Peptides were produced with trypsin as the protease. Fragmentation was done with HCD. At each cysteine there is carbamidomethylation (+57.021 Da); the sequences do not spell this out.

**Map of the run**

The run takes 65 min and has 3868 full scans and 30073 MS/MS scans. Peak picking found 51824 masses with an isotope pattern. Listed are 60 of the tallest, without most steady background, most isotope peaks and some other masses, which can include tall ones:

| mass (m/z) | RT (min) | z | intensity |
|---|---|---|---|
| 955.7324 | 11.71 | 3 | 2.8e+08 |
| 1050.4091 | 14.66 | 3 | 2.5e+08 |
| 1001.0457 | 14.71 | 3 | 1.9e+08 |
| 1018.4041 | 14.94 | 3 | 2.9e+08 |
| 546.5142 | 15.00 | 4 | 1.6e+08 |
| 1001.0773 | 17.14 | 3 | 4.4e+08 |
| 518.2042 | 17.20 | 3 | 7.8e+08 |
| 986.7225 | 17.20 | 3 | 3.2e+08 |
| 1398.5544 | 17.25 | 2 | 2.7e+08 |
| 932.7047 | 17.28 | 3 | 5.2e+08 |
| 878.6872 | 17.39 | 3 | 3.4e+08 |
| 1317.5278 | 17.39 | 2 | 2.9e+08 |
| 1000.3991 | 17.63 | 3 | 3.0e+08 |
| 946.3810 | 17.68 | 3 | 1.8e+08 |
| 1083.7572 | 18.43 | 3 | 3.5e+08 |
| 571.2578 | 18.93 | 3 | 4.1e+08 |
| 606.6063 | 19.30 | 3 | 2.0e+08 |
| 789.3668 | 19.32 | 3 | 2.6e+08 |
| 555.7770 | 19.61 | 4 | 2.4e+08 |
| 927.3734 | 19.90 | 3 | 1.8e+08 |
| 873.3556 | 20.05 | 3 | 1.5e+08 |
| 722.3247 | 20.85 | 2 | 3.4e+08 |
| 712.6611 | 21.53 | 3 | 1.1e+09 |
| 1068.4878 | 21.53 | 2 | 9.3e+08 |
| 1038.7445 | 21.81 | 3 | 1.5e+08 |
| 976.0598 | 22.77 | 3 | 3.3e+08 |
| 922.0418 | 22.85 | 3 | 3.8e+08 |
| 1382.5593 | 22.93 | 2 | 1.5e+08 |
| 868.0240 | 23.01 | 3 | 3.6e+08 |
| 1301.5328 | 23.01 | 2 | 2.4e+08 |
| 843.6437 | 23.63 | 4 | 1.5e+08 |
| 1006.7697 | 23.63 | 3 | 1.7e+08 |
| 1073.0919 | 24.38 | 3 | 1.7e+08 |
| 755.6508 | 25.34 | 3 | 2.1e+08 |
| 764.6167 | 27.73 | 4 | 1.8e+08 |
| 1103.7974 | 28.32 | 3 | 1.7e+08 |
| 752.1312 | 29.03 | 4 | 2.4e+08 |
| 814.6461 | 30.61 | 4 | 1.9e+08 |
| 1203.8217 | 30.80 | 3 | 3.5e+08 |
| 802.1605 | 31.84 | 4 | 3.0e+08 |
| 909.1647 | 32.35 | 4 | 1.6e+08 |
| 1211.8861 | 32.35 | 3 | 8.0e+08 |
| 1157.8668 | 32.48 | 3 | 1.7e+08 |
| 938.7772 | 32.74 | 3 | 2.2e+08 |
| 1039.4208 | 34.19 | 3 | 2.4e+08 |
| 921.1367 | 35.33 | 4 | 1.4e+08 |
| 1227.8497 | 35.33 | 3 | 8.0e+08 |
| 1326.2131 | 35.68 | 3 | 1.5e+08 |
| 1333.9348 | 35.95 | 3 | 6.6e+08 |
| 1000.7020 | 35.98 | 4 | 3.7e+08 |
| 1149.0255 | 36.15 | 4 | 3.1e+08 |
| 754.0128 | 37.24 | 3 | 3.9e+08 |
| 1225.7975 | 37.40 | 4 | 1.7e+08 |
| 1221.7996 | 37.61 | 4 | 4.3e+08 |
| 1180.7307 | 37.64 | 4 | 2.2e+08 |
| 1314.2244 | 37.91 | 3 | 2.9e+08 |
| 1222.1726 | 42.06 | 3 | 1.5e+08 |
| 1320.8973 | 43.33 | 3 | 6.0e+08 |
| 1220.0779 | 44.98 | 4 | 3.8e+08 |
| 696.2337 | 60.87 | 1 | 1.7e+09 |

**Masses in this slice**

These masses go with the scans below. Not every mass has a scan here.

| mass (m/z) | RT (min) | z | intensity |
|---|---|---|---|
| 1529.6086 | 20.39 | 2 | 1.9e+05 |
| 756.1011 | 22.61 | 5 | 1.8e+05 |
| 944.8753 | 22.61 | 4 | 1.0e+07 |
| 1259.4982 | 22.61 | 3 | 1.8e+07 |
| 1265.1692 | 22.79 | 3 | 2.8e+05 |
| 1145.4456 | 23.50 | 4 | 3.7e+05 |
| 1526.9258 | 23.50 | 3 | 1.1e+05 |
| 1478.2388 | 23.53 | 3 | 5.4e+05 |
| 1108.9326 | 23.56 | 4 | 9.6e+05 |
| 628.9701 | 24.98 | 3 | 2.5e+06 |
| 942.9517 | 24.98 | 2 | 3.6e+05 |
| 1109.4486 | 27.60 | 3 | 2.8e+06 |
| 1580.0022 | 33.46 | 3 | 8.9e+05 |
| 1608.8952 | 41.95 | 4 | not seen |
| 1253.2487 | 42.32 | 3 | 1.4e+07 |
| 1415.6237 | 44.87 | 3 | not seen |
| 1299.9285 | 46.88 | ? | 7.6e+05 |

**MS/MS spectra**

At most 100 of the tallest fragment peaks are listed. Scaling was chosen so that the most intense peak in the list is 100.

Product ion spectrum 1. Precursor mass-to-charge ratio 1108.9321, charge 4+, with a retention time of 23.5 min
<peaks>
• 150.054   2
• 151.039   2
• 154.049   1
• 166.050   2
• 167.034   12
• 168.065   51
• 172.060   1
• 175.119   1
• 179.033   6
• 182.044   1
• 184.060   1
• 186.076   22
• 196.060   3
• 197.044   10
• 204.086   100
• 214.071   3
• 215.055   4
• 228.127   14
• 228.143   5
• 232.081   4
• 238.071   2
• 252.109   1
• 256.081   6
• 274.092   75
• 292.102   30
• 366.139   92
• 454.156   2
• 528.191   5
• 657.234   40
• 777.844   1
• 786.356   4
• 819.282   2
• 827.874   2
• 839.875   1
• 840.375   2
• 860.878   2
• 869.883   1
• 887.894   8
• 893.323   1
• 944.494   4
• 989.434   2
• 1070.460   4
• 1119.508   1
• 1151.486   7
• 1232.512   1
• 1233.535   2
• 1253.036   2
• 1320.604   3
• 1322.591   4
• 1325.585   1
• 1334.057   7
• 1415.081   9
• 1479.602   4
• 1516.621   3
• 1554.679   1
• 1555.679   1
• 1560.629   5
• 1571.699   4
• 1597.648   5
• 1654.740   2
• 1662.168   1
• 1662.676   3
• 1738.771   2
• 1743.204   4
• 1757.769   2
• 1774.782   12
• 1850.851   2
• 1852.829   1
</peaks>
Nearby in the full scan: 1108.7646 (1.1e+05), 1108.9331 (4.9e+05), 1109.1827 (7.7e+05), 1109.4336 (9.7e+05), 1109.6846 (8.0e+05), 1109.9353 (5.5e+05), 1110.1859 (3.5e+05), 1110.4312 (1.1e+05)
Top candidate: N(+2861.00)HSCEPCQTLAVR (confidence 0.90)
Fragment matches: 168.065 = HexNAc-2H2O oxonium | 175.119 = y1 | 186.076 = HexNAc-H2O oxonium | 204.086 = HexNAc oxonium | 252.109 = b2 | 274.092 = NeuAc-H2O oxonium | 292.102 = NeuAc oxonium | 366.139 = HexHexNAc oxonium | 528.191 = Hex2HexNAc oxonium | 657.234 = HexHexNAcNeuAc oxonium | 786.356 = Y0++ | 887.894 = Y1++ | 944.494 = y8 | 989.434 = Y2++ | 1070.460 = Y3++ | 1151.486 = Y4++ | 1232.512 = Y5++ | 1320.604 = y11 | 1571.699 = Y0 | 1774.782 = Y1

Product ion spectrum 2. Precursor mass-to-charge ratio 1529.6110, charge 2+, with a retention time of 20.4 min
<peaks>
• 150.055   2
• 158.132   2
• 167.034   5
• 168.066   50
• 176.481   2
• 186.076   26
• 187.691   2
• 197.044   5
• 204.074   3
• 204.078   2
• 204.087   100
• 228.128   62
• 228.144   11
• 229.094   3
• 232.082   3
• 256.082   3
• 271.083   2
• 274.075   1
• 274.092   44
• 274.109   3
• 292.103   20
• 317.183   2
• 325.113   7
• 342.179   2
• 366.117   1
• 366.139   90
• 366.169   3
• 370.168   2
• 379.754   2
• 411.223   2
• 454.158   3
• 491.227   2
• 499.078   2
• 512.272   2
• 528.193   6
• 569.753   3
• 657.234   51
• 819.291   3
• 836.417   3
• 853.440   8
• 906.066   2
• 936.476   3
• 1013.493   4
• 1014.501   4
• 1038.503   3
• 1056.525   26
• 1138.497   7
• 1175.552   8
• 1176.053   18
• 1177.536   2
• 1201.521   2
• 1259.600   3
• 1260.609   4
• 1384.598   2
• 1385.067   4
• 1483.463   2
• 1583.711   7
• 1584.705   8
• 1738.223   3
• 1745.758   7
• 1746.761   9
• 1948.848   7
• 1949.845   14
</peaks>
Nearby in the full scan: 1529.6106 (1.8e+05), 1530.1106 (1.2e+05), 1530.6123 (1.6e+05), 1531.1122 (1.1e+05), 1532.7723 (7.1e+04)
Top candidate: NN(+2204.77)LTTYK (confidence 0.90)
Fragment matches: 168.066 = HexNAc-2H2O oxonium | 186.076 = HexNAc-H2O oxonium | 204.087 = HexNAc oxonium | 229.094 = b2 | 274.092 = NeuAc-H2O oxonium | 292.103 = NeuAc oxonium | 342.179 = b3 | 366.139 = HexHexNAc oxonium | 366.169 = TTY internal | 411.223 = y3 | 512.272 = y4 | 528.193 = Hex2HexNAc oxonium | 657.234 = HexHexNAcNeuAc oxonium | 853.440 = Y0 | 1056.525 = Y1 | 1259.600 = Y2 | 1260.609 = Y2 isotope | 1583.711 = Y4 | 1584.705 = Y4 isotope | 1745.758 = Y5 | 1746.761 = Y5 isotope

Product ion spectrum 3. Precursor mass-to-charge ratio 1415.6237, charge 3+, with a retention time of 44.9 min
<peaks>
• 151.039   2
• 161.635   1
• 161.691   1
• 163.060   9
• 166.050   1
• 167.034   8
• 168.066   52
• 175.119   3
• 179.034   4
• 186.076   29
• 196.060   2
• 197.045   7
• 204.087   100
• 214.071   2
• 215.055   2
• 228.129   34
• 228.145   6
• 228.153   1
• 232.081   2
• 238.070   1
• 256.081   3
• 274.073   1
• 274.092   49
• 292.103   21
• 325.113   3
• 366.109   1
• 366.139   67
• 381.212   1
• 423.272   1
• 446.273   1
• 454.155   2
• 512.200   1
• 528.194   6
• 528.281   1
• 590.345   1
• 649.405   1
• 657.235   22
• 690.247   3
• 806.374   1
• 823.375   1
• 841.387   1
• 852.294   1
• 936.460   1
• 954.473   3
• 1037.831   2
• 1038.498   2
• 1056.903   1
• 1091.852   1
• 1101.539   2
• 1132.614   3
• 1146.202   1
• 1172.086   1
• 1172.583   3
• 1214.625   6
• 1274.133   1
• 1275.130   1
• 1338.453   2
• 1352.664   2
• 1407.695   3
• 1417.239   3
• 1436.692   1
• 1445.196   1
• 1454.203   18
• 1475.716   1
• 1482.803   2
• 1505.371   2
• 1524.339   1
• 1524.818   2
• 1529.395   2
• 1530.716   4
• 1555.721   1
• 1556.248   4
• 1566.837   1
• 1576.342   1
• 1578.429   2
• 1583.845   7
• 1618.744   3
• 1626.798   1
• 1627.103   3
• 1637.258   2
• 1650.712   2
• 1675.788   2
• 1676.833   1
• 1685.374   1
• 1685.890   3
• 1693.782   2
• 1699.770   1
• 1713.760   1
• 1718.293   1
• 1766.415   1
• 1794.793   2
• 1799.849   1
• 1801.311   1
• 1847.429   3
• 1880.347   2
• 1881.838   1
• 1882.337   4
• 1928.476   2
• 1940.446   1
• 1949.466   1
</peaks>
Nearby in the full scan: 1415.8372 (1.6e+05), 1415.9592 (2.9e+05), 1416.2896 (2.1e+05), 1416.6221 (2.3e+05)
Top candidate: ELCTISHIFIPAMGNITYDFSFK, glycosylated (about 1541 Da of glycan, composition uncertain) (confidence 0.90)
Fragment matches: 168.066 = HexNAc-2H2O oxonium | 186.076 = HexNAc-H2O oxonium | 204.087 = HexNAc oxonium | 366.139 = HexHexNAc oxonium | 381.212 = y3 | 528.194 = Hex2HexNAc oxonium | 528.281 = y4 | 806.374 = y6 | 823.375 = b7-H2O | 841.387 = b7 | 936.460 = b8-H2O | 954.473 = b8 | 1101.539 = b9 | 1214.625 = b10 | 1352.664 = Y0++ | 1454.203 = Y1++

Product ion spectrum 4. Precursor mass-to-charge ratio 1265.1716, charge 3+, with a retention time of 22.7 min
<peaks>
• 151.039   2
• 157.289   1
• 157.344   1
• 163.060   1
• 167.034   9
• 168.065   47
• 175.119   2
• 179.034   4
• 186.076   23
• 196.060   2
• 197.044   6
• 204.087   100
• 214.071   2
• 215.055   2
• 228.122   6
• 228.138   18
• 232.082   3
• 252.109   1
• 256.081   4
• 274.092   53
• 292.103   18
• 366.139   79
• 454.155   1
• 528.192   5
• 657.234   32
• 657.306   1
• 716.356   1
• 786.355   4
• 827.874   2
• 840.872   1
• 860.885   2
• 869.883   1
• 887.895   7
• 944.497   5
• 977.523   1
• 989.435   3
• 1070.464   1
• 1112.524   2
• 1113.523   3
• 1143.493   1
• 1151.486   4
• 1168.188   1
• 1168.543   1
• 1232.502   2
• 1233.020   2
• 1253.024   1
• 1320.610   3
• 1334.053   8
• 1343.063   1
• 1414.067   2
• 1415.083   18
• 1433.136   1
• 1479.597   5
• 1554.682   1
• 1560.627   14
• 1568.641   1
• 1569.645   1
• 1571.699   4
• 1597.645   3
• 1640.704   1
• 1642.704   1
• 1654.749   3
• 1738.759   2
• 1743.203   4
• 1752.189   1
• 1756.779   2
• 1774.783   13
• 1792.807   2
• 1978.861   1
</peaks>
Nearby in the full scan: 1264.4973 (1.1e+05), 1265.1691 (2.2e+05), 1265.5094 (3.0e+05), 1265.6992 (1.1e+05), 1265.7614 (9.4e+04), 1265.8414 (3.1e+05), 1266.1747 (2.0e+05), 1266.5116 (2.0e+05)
Top candidate: NHSCEPCQTLAVR with an N-glycan of about 2222 Da, composition not settled (confidence 0.90)
Fragment matches: 168.065 = HexNAc-2H2O oxonium | 175.119 = y1 | 186.076 = HexNAc-H2O oxonium | 204.087 = HexNAc oxonium | 252.109 = b2 | 274.092 = NeuAc-H2O oxonium | 292.103 = NeuAc oxonium | 366.139 = HexHexNAc oxonium | 528.192 = Hex2HexNAc oxonium | 657.234 = HexHexNAcNeuAc oxonium | 786.355 = Y0++ | 887.895 = Y1++ | 944.497 = y8 | 989.435 = Y2++ | 1070.464 = Y3++ | 1151.486 = Y4++ | 1232.502 = Y5++ | 1320.610 = y11 | 1571.699 = Y0 | 1774.783 = Y1

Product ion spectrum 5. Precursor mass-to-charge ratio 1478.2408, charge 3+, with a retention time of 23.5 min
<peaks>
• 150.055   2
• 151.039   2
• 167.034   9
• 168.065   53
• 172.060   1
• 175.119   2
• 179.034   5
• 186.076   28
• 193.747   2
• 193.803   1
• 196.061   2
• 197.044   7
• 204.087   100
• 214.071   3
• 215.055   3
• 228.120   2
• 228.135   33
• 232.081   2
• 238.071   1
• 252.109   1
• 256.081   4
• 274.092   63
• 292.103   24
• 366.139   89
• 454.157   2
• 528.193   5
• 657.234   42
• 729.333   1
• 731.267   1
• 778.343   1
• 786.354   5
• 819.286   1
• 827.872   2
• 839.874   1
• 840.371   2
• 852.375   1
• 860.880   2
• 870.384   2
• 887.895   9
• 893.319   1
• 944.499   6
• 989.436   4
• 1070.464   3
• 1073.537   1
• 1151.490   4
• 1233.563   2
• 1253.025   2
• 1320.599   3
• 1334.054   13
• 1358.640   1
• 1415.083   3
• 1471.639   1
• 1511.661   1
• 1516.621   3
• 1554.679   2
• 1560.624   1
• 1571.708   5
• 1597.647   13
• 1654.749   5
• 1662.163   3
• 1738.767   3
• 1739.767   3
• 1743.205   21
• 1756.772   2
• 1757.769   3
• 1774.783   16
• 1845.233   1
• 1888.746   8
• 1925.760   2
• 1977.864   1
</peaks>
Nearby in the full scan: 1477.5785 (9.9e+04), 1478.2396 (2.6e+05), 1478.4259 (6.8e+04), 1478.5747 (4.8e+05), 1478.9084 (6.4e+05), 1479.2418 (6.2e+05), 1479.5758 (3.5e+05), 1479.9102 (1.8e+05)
Top candidate: N(+2861.00)HSCEPCQTLAVR (confidence 0.90)
Fragment matches: 168.065 = HexNAc-2H2O oxonium | 175.119 = y1 | 186.076 = HexNAc-H2O oxonium | 204.087 = HexNAc oxonium | 252.109 = b2 | 274.092 = NeuAc-H2O oxonium | 292.103 = NeuAc oxonium | 366.139 = HexHexNAc oxonium | 528.193 = Hex2HexNAc oxonium | 657.234 = HexHexNAcNeuAc oxonium | 729.333 = y12++ | 786.354 = Y0++ | 887.895 = Y1++ | 944.499 = y8 | 989.436 = Y2++ | 1070.464 = Y3++ | 1073.537 = y9 | 1151.490 = Y4++ | 1233.563 = y10 | 1320.599 = y11 | 1571.708 = Y0 | 1774.783 = Y1 | 1977.864 = Y2

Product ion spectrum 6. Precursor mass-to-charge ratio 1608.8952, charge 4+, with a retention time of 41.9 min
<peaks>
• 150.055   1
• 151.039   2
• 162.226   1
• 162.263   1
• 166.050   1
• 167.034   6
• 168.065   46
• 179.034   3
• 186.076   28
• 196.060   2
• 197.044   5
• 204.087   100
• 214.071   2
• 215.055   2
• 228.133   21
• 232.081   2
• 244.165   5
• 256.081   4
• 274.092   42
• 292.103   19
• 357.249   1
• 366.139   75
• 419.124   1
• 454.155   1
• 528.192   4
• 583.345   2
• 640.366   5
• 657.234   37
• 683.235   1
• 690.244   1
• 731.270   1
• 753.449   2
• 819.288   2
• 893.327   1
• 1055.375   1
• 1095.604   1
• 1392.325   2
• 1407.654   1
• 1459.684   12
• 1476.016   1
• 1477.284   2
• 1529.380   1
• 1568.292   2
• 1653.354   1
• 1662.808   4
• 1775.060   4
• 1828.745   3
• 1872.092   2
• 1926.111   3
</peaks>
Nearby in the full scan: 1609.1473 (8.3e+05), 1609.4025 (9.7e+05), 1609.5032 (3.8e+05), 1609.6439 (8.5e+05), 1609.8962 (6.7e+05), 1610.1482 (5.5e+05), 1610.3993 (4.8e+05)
Top candidate: not identified

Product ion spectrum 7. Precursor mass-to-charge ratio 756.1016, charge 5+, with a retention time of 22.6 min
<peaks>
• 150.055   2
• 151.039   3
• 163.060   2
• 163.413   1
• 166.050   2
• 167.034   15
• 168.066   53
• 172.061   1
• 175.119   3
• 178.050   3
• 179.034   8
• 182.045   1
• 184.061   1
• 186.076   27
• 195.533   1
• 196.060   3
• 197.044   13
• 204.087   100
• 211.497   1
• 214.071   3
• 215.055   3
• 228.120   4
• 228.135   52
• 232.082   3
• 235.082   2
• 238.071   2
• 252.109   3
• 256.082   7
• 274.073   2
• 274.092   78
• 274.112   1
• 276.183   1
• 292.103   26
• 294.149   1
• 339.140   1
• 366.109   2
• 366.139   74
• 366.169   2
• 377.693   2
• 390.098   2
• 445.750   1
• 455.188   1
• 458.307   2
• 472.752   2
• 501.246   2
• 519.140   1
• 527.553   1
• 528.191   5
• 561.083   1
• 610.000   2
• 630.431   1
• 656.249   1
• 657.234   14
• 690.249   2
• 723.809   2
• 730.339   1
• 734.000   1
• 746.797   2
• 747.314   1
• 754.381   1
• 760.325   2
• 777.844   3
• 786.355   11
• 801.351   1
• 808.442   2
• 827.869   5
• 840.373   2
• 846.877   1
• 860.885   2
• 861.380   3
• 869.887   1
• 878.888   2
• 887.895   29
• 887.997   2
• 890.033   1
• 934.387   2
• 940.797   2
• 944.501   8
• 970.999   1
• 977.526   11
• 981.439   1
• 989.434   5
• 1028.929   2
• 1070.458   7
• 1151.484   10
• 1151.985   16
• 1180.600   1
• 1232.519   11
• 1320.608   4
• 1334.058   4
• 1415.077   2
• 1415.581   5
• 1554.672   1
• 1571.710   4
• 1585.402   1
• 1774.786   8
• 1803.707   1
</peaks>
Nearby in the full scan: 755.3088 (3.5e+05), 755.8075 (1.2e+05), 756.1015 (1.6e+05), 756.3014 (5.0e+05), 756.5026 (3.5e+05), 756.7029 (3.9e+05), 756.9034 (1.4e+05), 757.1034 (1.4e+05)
Top candidate: N(+2204.77)HSCEPCQTLAVR (confidence 0.90)
Fragment matches: 168.066 = HexNAc-2H2O oxonium | 175.119 = y1 | 186.076 = HexNAc-H2O oxonium | 204.087 = HexNAc oxonium | 235.082 = b2-NH3 | 252.109 = b2 | 274.092 = NeuAc-H2O oxonium | 292.103 = NeuAc oxonium | 339.140 = b3 | 366.139 = HexHexNAc oxonium | 458.307 = y4 | 472.752 = y8++ | 528.191 = Hex2HexNAc oxonium | 657.234 = HexHexNAcNeuAc oxonium | 786.355 = Y0++ | 887.895 = Y1++ | 944.501 = y8 | 989.434 = Y2++ | 1070.458 = Y3++ | 1151.484 = Y4++ | 1151.985 = Y4++ isotope | 1232.519 = Y5++ | 1320.608 = y11 | 1571.710 = Y0 | 1774.786 = Y1

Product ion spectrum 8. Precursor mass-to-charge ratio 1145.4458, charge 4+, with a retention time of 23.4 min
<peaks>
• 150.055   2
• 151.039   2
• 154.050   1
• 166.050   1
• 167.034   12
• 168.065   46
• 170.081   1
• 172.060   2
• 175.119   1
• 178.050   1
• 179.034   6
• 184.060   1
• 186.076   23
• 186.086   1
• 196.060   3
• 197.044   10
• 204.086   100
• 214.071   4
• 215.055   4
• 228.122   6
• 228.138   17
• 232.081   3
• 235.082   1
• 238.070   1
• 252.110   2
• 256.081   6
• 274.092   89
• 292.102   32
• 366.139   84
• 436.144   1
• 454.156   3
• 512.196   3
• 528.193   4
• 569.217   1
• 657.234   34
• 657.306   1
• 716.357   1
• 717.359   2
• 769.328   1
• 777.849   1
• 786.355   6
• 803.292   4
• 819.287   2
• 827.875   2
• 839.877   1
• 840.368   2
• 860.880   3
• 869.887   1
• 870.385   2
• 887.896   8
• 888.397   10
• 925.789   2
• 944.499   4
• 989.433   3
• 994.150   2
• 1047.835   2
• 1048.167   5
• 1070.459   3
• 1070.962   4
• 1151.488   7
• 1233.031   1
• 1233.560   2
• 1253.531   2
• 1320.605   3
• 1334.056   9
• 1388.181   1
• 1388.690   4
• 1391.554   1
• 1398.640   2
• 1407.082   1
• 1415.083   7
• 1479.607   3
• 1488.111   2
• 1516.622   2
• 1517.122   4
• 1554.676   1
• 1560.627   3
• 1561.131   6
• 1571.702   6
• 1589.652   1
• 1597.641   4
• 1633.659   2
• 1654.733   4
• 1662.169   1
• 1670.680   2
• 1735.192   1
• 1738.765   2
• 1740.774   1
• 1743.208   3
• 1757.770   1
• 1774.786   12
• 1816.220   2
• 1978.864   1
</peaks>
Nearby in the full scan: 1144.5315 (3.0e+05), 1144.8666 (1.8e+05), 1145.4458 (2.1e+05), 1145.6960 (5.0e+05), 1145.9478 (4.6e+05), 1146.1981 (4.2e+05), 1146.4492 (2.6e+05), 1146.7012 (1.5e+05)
Top candidate: N(+3007.06)HSCEPCQTLAVR (confidence 0.90)
Fragment matches: 168.065 = HexNAc-2H2O oxonium | 175.119 = y1 | 186.076 = HexNAc-H2O oxonium | 204.086 = HexNAc oxonium | 235.082 = b2-NH3 | 252.110 = b2 | 274.092 = NeuAc-H2O oxonium | 292.102 = NeuAc oxonium | 366.139 = HexHexNAc oxonium | 512.196 = HexHexNAcFuc oxonium | 528.193 = Hex2HexNAc oxonium | 657.234 = HexHexNAcNeuAc oxonium | 786.355 = Y0++ | 887.896 = Y1++ | 888.397 = Y1++ isotope | 944.499 = y8 | 989.433 = Y2++ | 1070.459 = Y3++ | 1070.962 = Y3++ isotope | 1151.488 = Y4++ | 1320.605 = y11 | 1571.702 = Y0 | 1774.786 = Y1

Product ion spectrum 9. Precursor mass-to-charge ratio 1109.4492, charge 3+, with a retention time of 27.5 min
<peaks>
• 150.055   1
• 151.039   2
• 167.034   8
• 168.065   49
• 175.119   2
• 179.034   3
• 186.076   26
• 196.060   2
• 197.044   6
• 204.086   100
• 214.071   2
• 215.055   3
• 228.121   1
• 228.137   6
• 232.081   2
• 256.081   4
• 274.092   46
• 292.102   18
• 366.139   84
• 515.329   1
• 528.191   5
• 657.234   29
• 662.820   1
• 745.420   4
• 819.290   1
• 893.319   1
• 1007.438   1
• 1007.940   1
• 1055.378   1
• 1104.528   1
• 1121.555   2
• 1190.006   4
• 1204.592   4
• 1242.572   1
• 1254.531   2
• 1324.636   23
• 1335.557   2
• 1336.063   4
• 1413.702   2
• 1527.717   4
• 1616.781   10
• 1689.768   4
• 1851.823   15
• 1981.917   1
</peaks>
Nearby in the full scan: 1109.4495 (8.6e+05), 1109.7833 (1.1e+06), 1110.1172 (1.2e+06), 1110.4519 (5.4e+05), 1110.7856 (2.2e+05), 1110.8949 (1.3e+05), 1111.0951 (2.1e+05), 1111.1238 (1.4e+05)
Top candidate: FN(+2204.77)DTEVLQR (confidence 0.90)
Fragment matches: 168.065 = HexNAc-2H2O oxonium | 175.119 = y1 | 186.076 = HexNAc-H2O oxonium | 204.086 = HexNAc oxonium | 274.092 = NeuAc-H2O oxonium | 292.102 = NeuAc oxonium | 366.139 = HexHexNAc oxonium | 515.329 = y4 | 528.191 = Hex2HexNAc oxonium | 657.234 = HexHexNAcNeuAc oxonium | 662.820 = Y1++ | 745.420 = y6 | 1007.438 = Y5++ | 1007.940 = Y5++ isotope | 1121.555 = Y0 | 1324.636 = Y1 | 1527.717 = Y2 | 1689.768 = Y3 | 1851.823 = Y4

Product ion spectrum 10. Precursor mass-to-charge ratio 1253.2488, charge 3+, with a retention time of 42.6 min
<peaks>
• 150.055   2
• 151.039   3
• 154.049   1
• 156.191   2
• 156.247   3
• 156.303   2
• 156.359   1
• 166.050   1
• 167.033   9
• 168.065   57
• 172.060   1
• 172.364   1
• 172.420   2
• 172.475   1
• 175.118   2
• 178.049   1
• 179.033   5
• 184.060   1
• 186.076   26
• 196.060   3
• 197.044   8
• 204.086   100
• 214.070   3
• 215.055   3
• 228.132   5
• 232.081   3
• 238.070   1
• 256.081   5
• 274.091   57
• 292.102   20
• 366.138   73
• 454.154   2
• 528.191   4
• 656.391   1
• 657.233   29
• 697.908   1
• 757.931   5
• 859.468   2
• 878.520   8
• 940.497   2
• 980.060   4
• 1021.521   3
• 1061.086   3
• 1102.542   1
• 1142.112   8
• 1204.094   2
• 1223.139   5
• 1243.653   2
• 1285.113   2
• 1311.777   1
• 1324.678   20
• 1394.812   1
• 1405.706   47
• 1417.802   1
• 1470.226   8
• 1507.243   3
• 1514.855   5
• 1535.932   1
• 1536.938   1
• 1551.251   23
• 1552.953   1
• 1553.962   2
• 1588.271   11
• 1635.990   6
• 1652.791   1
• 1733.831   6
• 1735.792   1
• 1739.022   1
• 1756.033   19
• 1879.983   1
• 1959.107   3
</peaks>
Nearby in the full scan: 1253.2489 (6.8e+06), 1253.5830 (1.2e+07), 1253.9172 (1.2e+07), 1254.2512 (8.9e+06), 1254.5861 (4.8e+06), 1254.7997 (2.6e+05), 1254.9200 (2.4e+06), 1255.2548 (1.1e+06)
Top candidate: no reliable match

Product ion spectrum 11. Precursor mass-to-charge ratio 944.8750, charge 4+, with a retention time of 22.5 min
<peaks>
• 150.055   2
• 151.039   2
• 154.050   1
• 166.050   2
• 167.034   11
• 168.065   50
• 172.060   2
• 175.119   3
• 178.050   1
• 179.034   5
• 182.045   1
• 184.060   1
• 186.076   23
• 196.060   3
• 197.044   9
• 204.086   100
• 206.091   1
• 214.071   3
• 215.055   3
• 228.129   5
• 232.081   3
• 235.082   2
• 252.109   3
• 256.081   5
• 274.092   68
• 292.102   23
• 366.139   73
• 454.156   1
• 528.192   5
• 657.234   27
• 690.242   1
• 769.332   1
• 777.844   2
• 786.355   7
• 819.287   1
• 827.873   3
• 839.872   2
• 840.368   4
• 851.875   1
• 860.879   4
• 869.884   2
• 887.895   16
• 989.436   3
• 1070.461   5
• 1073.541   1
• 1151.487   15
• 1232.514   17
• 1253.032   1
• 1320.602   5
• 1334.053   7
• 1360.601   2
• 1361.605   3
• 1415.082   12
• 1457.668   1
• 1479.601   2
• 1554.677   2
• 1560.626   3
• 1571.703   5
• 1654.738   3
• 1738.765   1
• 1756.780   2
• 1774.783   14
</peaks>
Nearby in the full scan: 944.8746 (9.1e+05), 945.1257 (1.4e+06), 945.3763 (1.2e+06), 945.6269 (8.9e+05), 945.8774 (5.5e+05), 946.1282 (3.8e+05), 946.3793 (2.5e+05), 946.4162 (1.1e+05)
Top candidate: N(+2204.77)HSCEPCQTLAVR (confidence 0.90)
Fragment matches: 168.065 = HexNAc-2H2O oxonium | 175.119 = y1 | 186.076 = HexNAc-H2O oxonium | 204.086 = HexNAc oxonium | 235.082 = b2-NH3 | 252.109 = b2 | 274.092 = NeuAc-H2O oxonium | 292.102 = NeuAc oxonium | 366.139 = HexHexNAc oxonium | 528.192 = Hex2HexNAc oxonium | 657.234 = HexHexNAcNeuAc oxonium | 786.355 = Y0++ | 887.895 = Y1++ | 989.436 = Y2++ | 1070.461 = Y3++ | 1073.541 = y9 | 1151.487 = Y4++ | 1232.514 = Y5++ | 1320.602 = y11 | 1457.668 = y12 | 1571.703 = Y0 | 1774.783 = Y1

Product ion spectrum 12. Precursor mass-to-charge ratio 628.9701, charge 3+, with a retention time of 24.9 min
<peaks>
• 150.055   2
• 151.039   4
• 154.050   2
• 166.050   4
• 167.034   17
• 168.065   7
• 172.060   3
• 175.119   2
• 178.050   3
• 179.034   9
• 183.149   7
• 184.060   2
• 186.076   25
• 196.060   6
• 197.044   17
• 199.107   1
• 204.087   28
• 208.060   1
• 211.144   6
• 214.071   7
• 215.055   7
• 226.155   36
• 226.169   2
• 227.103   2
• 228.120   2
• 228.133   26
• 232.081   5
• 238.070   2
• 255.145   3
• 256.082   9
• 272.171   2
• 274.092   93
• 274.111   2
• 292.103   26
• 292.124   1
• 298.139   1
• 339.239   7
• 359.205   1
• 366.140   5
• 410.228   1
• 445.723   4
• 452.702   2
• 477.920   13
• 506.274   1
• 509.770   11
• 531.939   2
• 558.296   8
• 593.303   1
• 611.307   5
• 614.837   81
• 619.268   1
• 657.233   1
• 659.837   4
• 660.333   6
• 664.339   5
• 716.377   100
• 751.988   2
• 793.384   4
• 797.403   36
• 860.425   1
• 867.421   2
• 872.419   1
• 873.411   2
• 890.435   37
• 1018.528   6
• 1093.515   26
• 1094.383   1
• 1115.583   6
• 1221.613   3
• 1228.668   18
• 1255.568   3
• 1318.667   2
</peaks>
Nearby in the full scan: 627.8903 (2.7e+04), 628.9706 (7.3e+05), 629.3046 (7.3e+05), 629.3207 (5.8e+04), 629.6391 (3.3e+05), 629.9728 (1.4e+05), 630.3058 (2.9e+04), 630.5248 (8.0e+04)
Top candidate: IPKPEASFSPR + O-linked sugar of composition HexNAc1Hex1NeuAc1 (+656.228 Da) (site open) (confidence 0.90)
Fragment matches: 168.065 = HexNAc-2H2O oxonium | 175.119 = y1 | 183.149 = a2 | 186.076 = HexNAc-H2O oxonium | 199.107 = PE-CO internal | 204.087 = HexNAc oxonium | 211.144 = b2 | 226.155 = PK internal | 227.103 = PE internal | 255.145 = y2-NH3 | 272.171 = y2 | 274.092 = NeuAc-H2O oxonium | 292.103 = NeuAc oxonium | 298.139 = PEA internal | 339.239 = b3 | 359.205 = y3 | 366.140 = HexHexNAc oxonium | 410.228 = Y0+++ | 445.723 = y8++ | 477.920 = Y1+++ | 506.274 = y4 | 509.770 = y9++ | 558.296 = y10++ | 593.303 = y5 | 614.837 = Y0++ | 619.268 = PEASFS internal | 657.233 = HexHexNAcNeuAc oxonium | 664.339 = y6 | 716.377 = Y1++ | 793.384 = y7 | 872.419 = y8-H2O | 873.411 = y8-NH3 | 890.435 = y8 | 1018.528 = y9 | 1115.583 = y10 | 1228.668 = Y0

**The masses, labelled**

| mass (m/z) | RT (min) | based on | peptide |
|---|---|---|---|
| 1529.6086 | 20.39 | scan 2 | NN(+2204.77)LTTYK |
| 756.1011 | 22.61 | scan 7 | N(+2204.77)HSCEPCQTLAVR |
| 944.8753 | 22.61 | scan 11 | N(+2204.77)HSCEPCQTLAVR |
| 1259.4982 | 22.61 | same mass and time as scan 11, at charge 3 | N(+2204.77)HSCEPCQTLAVR |
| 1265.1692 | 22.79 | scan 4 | NHSCEPCQTLAVR plus an N-glycan near 2222 Da; its composition is open |
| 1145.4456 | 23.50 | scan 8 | N(+3007.06)HSCEPCQTLAVR |
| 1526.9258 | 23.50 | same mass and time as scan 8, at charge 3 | N(+3007.06)HSCEPCQTLAVR |
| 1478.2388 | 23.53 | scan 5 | N(+2861.00)HSCEPCQTLAVR |
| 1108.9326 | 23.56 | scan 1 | N(+2861.00)HSCEPCQTLAVR |
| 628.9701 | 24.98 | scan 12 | IPKPEASFSPR with O-linked sugar of composition HexNAc1Hex1NeuAc1 (+656.228 Da); the site is not settled |
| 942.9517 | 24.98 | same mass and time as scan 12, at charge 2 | IPKPEASFSPR, carrying O-linked sugar of composition HexNAc1Hex1NeuAc1 (+656.228 Da) at an undetermined site |
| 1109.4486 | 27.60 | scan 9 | FN(+2204.77)DTEVLQR |
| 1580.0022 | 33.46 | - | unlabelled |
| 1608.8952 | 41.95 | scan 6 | unlabelled |
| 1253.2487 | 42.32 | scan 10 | unlabelled |
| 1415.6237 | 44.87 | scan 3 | ELCTISHIFIPAMGNITYDFSFK, glycosylated (about 1541 Da of glycan, composition uncertain) |
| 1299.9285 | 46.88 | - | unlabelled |